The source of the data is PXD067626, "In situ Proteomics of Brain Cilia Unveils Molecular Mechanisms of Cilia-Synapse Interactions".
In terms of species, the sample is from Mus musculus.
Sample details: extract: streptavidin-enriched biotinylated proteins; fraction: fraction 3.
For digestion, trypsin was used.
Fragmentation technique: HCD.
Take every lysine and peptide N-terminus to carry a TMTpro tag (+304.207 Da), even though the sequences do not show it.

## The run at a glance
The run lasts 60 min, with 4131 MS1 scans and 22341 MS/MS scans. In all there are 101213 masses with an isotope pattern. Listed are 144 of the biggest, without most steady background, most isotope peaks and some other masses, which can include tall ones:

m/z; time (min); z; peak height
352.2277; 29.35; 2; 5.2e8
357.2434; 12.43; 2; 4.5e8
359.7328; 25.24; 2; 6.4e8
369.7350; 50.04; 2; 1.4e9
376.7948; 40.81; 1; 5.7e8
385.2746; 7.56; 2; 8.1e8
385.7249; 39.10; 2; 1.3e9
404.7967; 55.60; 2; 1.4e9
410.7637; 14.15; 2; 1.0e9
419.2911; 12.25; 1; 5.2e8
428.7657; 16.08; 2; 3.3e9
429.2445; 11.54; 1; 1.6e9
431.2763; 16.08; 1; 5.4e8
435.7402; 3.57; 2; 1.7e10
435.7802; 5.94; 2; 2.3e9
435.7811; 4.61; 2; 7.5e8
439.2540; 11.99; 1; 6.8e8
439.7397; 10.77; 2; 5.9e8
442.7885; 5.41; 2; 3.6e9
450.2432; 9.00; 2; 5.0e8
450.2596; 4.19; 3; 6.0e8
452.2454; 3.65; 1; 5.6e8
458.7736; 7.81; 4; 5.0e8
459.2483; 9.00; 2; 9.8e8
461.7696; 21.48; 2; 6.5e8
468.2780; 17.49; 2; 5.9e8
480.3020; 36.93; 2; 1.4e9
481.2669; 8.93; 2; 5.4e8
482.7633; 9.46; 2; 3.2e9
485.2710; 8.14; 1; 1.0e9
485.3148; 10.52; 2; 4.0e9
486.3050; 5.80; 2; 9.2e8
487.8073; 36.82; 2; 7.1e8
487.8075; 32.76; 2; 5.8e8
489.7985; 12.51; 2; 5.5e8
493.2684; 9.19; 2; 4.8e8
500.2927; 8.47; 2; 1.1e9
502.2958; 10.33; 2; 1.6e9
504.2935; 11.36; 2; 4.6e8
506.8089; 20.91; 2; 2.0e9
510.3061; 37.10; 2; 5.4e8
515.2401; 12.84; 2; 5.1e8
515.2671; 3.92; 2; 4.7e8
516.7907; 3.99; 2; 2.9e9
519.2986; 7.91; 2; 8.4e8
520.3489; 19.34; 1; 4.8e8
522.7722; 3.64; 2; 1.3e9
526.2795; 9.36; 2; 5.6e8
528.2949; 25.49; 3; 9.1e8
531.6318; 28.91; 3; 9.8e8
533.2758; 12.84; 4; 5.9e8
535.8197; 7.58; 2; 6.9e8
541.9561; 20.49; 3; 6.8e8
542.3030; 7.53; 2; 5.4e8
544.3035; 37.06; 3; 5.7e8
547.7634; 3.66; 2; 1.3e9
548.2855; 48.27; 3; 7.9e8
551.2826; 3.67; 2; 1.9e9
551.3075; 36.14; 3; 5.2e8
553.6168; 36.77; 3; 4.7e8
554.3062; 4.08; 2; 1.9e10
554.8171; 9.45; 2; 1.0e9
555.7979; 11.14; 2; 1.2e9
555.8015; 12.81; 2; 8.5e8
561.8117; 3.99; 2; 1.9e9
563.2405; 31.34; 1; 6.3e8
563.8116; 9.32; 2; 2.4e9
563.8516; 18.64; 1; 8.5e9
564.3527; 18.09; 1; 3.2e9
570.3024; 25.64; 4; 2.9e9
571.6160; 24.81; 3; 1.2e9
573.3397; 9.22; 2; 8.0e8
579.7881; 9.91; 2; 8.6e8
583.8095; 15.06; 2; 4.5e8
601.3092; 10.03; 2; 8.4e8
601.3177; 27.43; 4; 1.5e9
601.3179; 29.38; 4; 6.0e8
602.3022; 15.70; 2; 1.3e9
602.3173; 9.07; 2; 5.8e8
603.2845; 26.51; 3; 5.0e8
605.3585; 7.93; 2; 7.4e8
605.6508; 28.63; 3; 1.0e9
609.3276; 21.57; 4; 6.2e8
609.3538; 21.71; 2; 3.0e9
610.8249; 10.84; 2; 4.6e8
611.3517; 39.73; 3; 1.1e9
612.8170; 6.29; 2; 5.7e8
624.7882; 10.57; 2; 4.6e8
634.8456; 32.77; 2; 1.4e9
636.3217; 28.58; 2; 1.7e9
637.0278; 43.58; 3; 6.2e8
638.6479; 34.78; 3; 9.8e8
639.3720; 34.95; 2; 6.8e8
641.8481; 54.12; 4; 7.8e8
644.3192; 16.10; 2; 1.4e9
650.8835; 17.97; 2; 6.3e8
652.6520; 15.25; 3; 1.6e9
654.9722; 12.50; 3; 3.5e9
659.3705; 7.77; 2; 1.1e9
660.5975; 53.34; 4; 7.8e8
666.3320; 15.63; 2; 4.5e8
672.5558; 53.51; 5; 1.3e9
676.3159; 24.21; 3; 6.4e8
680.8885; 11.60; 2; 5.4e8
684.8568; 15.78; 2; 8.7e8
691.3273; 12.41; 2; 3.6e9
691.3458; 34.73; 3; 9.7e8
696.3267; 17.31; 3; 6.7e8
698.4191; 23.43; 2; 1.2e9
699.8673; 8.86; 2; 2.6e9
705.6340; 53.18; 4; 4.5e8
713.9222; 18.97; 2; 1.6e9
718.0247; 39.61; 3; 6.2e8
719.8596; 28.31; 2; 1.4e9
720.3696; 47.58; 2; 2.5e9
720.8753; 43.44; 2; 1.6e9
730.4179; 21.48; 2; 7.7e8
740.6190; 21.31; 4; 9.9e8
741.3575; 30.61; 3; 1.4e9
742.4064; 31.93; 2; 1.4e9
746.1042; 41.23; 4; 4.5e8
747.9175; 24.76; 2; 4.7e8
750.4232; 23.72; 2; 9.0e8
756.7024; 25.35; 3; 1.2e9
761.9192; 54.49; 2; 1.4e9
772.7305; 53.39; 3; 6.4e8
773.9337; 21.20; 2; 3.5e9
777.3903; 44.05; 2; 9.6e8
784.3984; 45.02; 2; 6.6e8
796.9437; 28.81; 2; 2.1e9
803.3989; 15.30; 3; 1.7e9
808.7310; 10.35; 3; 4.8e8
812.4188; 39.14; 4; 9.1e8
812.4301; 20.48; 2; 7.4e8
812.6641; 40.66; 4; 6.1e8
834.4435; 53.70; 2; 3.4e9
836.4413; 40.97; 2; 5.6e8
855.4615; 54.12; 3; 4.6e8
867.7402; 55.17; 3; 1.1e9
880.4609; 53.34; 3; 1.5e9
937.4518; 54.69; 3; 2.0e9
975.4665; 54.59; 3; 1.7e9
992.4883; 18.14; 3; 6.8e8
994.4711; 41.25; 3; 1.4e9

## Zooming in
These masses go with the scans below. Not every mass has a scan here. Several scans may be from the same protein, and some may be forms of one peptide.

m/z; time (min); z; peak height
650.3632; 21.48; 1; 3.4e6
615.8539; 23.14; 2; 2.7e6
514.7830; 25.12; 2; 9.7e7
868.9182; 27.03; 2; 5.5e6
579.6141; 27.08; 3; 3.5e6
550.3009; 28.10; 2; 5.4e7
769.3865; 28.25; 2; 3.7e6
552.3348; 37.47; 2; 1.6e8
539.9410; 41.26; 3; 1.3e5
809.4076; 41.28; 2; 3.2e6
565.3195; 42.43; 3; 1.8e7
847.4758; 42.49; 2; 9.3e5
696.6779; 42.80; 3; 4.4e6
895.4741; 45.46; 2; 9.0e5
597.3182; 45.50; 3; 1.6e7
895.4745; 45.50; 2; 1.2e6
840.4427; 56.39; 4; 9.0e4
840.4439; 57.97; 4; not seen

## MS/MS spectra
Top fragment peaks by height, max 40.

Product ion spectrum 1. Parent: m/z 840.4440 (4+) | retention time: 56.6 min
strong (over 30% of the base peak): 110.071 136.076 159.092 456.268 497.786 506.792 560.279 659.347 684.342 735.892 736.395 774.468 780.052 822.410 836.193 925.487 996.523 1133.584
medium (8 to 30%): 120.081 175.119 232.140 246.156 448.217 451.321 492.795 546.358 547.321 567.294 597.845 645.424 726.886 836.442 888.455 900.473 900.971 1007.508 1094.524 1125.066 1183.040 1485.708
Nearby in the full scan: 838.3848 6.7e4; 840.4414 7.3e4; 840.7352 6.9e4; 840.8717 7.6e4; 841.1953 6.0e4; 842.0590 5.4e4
Explained peaks:
ion	m/z
y(1)+	175.12
y(2)+	232.14
y(4)+	448.22
y(6)+	684.34
y(8)+	925.49
y(9)+	996.52
y(10)+	1133.58
y(10)++	567.29
y(16)++	888.46
b(2)+	546.36
b(3)+	645.42
b(4)+	774.47
b(5)++	456.27
b(6)++	506.79
b(10)++	735.89
b(13)++	900.47
b(6)-H2O++	497.79
b(7)-H2O++	547.32
b(8)-H2O++	597.85
b(10)-H2O++	726.89
parent-NH3++++	836.19
Imm-H	110.07
b(10)++ iso1	736.40
parent-NH3++++ iso1	836.44
b(13)++ iso1	900.97
Proposed sequence: LQVEHTVTEEITDVDLVHAQIHVSEGR (99%)

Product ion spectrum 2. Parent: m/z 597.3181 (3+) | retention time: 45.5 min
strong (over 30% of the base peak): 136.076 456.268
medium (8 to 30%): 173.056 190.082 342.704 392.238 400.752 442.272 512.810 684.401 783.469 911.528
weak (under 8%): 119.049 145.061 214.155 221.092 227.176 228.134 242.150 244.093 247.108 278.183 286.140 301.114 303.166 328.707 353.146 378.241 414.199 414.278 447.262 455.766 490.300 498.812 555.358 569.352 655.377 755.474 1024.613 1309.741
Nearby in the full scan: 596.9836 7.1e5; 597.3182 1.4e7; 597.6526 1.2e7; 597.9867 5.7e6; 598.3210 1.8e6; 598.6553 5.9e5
Explained peaks:
ion	m/z
y(2)+	190.08
y(3)+	353.15
b(1)+	442.27
b(2)+	555.36
b(2)++	278.18
b(3)+	684.40
b(3)++	342.70
b(4)+	783.47
b(4)++	392.24
b(5)+	911.53
b(5)++	456.27
b(6)+	1024.61
b(6)++	512.81
b(7)++	569.35
b(9)+	1309.74
b(9)++	655.38
y(2)-NH3+	173.06
b(5)-H2O++	447.26
a(1)+	414.28
a(4)+	755.47
internal-QI-CO	214.16
internal-YG	221.09
internal-IL	227.18
internal-VQ	228.13
internal-QI	242.15
internal-DQ	244.09
internal-LGD	286.14
internal-GDQ	301.11
internal-LGDQ	414.20
Imm-Y	136.08
Proposed sequence: HIEVQILGDQYGN (99%)

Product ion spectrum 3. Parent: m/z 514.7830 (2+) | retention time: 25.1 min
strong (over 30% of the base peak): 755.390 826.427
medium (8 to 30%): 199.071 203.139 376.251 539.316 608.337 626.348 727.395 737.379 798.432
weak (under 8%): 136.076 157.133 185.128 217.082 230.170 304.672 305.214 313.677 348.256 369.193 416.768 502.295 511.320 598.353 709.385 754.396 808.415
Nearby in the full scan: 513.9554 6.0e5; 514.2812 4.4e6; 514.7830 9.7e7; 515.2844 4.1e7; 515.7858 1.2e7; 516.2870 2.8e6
Explained peaks:
ion	m/z
y(2)+	203.14
b(1)+	376.25
b(2)+	539.32
b(3)+	626.35
b(4)+	755.39
b(5)+	826.43
y(2)-H2O+	185.13
b(3)-H2O+	608.34
b(4)-H2O+	737.38
b(5)-H2O+	808.42
a(1)+	348.26
a(2)+	511.32
a(3)+	598.35
a(4)+	727.40
a(5)+	798.43
internal-SE-H2O	199.07
internal-SE	217.08
Imm-Y	136.08
whole tag	305.21
Proposed sequence: AYSEALA (98%)

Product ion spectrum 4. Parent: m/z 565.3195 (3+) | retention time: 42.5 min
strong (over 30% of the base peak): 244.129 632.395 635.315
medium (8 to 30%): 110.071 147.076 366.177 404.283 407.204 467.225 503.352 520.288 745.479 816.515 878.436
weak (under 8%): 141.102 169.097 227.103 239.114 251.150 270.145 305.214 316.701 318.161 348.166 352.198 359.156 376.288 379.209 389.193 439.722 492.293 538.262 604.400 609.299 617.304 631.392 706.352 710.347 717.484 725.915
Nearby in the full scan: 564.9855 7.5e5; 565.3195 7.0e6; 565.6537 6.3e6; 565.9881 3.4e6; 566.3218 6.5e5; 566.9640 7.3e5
Explained peaks:
ion	m/z
y(1)+	147.08
y(2)+	244.13
y(3)+	359.16
y(5)+	609.30
y(6)+	710.35
y(8)+	878.44
y(8)++	439.72
b(1)+	404.28
b(2)+	503.35
b(3)+	632.40
b(4)+	745.48
b(5)+	816.52
b(11)++	725.92
y(2)-NH3+	227.10
a(1)+	376.29
a(3)+	604.40
a(4)+	717.48
internal-AP-CO	141.10
internal-AP	169.10
internal-TH	239.11
internal-HL	251.15
internal-PAT	270.15
internal-THL	352.20
internal-HLD	366.18
internal-PATH	407.20
internal-THLD	467.23
internal-PATHL	520.29
internal-PATHLD	635.32
Imm-H	110.07
whole tag	305.21
Proposed sequence: VVEIAPATHLDPQ (99%)

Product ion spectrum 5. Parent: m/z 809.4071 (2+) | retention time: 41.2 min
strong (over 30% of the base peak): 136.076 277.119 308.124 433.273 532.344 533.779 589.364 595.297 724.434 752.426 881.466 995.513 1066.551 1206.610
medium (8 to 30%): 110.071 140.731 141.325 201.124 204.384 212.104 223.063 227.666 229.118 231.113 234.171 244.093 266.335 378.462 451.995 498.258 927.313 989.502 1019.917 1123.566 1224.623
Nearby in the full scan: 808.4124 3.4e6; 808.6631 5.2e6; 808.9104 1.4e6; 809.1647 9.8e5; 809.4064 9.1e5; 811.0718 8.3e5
Explained peaks:
ion	m/z
b(1)+	433.27
b(2)+	532.34
b(3)+	589.36
b(4)+	752.43
b(5)+	881.47
b(6)+	995.51
b(7)+	1066.55
b(8)+	1123.57
b(9)+	1224.62
y(2)-H2O+	277.12
b(9)-H2O+	1206.61
a(4)+	724.43
internal-TV	201.12
internal-VE	229.12
internal-EN	244.09
Imm-Y	136.08
Proposed sequence: QVGYENAGTVEF (99%)

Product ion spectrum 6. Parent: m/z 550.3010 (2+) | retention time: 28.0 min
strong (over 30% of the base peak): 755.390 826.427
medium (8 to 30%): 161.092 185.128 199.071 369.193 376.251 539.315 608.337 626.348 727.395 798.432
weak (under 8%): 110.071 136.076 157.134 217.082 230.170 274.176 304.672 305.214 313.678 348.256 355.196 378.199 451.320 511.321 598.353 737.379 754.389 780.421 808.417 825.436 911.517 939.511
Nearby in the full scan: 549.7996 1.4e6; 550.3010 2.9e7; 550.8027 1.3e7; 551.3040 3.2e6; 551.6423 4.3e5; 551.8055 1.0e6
Against scan 3, this peptide measures about 71.04 Da heavier. Recurring here: that scan's b(1)+, b(2)+, b(3)+, b(4)+ and b(5)+. Shifted by that mass: scan 3's y(2)+ to 274.18 (y(3)+ here).
Explained peaks:
ion	m/z
y(2)+	161.09
y(3)+	274.18
b(1)+	376.25
b(2)+	539.32
b(3)+	626.35
b(4)+	755.39
b(5)+	826.43
b(6)+	939.51
b(3)-H2O+	608.34
b(4)-H2O+	737.38
b(5)-H2O+	808.42
a(1)+	348.26
a(2)+	511.32
a(3)+	598.35
a(4)+	727.40
a(5)+	798.43
a(6)+	911.52
internal-AL-CO	157.13
internal-AL	185.13
internal-SE-H2O	199.07
internal-SE	217.08
Imm-Y	136.08
whole tag	305.21
Proposed sequence: AYSEALAA (99%)

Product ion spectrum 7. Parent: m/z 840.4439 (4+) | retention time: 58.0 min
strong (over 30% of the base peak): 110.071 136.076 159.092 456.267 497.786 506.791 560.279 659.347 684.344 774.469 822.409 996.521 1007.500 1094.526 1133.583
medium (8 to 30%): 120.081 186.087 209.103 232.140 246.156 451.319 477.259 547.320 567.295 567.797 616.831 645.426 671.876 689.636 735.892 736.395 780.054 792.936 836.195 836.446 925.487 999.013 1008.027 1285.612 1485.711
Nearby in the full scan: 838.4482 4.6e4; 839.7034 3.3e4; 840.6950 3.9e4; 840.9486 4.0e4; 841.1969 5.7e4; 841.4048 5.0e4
The same precursor as scan 1. Recurring here: scan 1's b(6)++, b(10)++, y(2)+, y(6)+, y(8)+, y(9)+, y(10)+ and y(10)++.
Explained peaks:
ion	m/z
y(2)+	232.14
y(6)+	684.34
y(8)+	925.49
y(9)+	996.52
y(10)+	1133.58
y(10)++	567.30
y(11)++	616.83
b(3)+	645.43
b(4)+	774.47
b(5)++	456.27
b(6)++	506.79
b(10)++	735.89
b(6)-H2O++	497.79
b(7)-H2O++	547.32
b(15)-NH3++	999.01
parent-NH3++++	836.20
internal-HA	209.10
Imm-H	110.07
y(10)++ iso1	567.80
b(10)++ iso1	736.40
parent-NH3++++ iso1	836.45
Proposed sequence: LQVEHTVTEEITDVDLVHAQIHVSEGR (90%)

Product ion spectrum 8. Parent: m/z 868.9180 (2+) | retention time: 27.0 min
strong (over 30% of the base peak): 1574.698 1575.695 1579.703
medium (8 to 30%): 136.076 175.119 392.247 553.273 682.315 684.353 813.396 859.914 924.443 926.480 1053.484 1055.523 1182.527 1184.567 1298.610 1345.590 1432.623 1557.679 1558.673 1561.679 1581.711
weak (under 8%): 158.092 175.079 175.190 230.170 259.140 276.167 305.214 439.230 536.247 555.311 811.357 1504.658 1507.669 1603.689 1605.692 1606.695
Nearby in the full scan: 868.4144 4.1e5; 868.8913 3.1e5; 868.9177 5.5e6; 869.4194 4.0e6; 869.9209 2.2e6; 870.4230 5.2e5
Explained peaks:
ion	m/z
y(1)+	175.12
y(2)+	276.17
y(3)+	439.23
y(4)+	553.27
y(5)+	682.32
y(6)+	811.36
y(7)+	924.44
y(8)+	1053.48
y(9)+	1182.53
y(10)+	1345.59
b(1)+	392.25
b(2)+	555.31
b(3)+	684.35
b(4)+	813.40
b(5)+	926.48
b(6)+	1055.52
b(7)+	1184.57
b(8)+	1298.61
y(1)-NH3+	158.09
y(2)-NH3+	259.14
y(4)-NH3+	536.25
parent-H2O++	859.91
Imm-Y	136.08
whole tag	305.21
Proposed sequence: SYEELEENYTR (99%)

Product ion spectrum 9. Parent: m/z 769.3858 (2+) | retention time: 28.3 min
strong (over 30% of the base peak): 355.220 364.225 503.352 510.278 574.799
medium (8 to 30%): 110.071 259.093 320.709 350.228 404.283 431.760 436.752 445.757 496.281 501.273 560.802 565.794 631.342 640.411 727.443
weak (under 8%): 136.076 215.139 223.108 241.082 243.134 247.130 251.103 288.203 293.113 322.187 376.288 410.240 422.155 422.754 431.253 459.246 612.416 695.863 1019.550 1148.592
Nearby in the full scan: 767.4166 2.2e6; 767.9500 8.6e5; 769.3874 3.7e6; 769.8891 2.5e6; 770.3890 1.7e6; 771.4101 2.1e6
Explained peaks:
ion	m/z
b(1)+	404.28
b(2)+	503.35
b(3)+	640.41
b(4)+	727.44
b(5)++	445.76
b(6)+	1019.55
b(6)++	510.28
b(7)+	1148.59
b(7)++	574.80
b(8)++	631.34
b(9)++	695.86
y(2)-H2O+	259.09
b(5)-H2O++	436.75
b(6)-H2O++	501.27
b(7)-H2O++	565.79
a(1)+	376.29
a(3)+	612.42
internal-EL-CO	215.14
internal-SY-CO	223.11
internal-EL	243.13
internal-SY	251.10
internal-YE	293.11
internal-YEE	422.16
Imm-H	110.07
Imm-Y	136.08
Proposed sequence: VVHSYEELEE (99%)

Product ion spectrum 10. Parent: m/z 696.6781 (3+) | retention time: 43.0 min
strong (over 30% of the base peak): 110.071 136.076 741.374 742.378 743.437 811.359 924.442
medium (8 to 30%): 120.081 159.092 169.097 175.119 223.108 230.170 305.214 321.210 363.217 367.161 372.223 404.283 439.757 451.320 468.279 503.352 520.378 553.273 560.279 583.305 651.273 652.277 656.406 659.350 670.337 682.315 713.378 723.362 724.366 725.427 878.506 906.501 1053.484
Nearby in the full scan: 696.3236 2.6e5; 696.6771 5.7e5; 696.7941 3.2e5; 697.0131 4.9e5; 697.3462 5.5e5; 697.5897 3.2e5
Against scan 8, this peptide measures about 351.19 Da heavier. The peaks in common include scan 8's y(1)+, y(4)+, y(5)+, y(6)+, y(7)+ and y(8)+. Moved by the same mass: scan 8's b(1)+ to 743.44 (b(4)+ here), b(2)+ to 906.50 (b(5)+ here).
Explained peaks:
ion	m/z
y(1)+	175.12
y(4)+	553.27
y(5)+	682.32
y(6)+	811.36
y(7)+	924.44
y(8)+	1053.48
b(1)+	404.28
b(2)+	503.35
b(3)+	656.41
b(4)+	743.44
b(4)++	372.22
b(5)+	906.50
b(4)-H2O+	725.43
b(4)-H2O++	363.22
a(5)+	878.51
Imm-H	110.07
Imm-Y	136.08
whole tag	305.21
Proposed sequence: VVH[Oxidation]SYEELEENYTR (90%)

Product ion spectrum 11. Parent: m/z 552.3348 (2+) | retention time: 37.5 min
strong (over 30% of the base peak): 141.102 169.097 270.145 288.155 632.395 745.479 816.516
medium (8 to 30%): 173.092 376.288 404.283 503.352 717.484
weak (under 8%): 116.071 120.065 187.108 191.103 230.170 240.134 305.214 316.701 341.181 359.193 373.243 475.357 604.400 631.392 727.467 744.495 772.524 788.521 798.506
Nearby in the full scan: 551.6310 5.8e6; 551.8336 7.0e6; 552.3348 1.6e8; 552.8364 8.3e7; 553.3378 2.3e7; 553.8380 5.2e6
Compared with scan 4, this peptide measures about 590.28 Da lighter. Shared peaks include scan 4's b(1)+, b(2)+, b(3)+, b(4)+ and b(5)+. Shifted by that mass: that scan's y(6)+ to 120.07 (y(1)+ here), y(8)+ to 288.16 (y(3)+ here).
Explained peaks:
ion	m/z
y(1)+	120.07
y(2)+	191.10
y(3)+	288.16
y(4)+	359.19
b(1)+	404.28
b(2)+	503.35
b(3)+	632.40
b(4)+	745.48
b(5)+	816.52
y(2)-H2O+	173.09
y(3)-H2O+	270.15
y(4)-H2O+	341.18
b(4)-H2O+	727.47
b(5)-H2O+	798.51
a(1)+	376.29
a(2)+	475.36
a(3)+	604.40
a(4)+	717.48
a(5)+	788.52
internal-AP-CO	141.10
internal-AP	169.10
internal-APA	240.13
whole tag	305.21
Proposed sequence: VVEIAPAT (99%)

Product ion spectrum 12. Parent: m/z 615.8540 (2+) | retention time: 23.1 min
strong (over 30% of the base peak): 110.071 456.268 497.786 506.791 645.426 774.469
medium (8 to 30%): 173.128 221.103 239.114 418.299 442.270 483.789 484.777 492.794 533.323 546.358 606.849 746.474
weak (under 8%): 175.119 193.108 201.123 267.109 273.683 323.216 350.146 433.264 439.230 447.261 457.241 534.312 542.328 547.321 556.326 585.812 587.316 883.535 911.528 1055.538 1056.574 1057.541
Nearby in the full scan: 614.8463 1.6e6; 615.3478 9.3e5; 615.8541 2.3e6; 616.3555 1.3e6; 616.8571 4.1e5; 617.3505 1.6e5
Compared with scan 7, the neutral mass is about 2128.05 Da lighter. Shared peaks include that scan's b(3)+, b(4)+, b(5)++ and b(6)++.
Explained peaks:
ion	m/z
y(4)+	457.24
b(1)+	418.30
b(2)+	546.36
b(3)+	645.43
b(4)+	774.47
b(5)+	911.53
b(5)++	456.27
b(6)++	506.79
b(7)++	556.33
y(2)-H2O+	201.12
y(4)-H2O+	439.23
b(5)-H2O++	447.26
b(6)-H2O++	497.79
b(7)-H2O++	547.32
a(4)+	746.47
a(5)+	883.54
parent-H2O++	606.85
internal-HT-H2O	221.10
internal-HT	239.11
internal-EH	267.11
Imm-H	110.07
Proposed sequence: LQVEHTVT (99%)

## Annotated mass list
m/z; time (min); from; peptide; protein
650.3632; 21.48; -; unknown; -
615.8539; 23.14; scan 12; LQVEHTVT; Pc
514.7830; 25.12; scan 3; AYSEALA; Pc (or a close relative)
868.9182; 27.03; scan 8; SYEELEENYTR; Pc
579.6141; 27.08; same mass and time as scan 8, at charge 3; SYEELEENYTR; Pc
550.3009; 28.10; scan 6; AYSEALAA; Pc
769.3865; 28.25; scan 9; VVHSYEELEE; Pc
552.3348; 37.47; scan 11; VVEIAPAT; Pc
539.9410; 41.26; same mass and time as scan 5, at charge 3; QVGYENAGTVEF; Pc
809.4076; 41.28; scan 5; QVGYENAGTVEF; Pc
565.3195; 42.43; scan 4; VVEIAPATHLDPQ; Pc
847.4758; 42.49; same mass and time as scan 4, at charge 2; VVEIAPATHLDPQ; Pc
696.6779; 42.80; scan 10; VVH[Oxidation]SYEELEENYTR; Pc
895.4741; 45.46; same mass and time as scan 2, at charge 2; HIEVQILGDQYGN; Pc
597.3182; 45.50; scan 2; HIEVQILGDQYGN; Pc
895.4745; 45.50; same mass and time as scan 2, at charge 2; HIEVQILGDQYGN; Pc
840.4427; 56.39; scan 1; LQVEHTVTEEITDVDLVHAQIHVSEGR; Pc
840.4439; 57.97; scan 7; LQVEHTVTEEITDVDLVHAQIHVSEGR; Pc

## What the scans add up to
- Scans 1, 2, 3, 4, 5, 6, 7, 8, 9, 10, 11 and 12: 11 peptides of Pyruvate carboxylase, mitochondrial (Pc, Q05920). These scans cover residues 206-227, 244-256, 274-286, 301-312 and 329-355 of its 1178 residues. 1 of the peptides could also come from a close relative.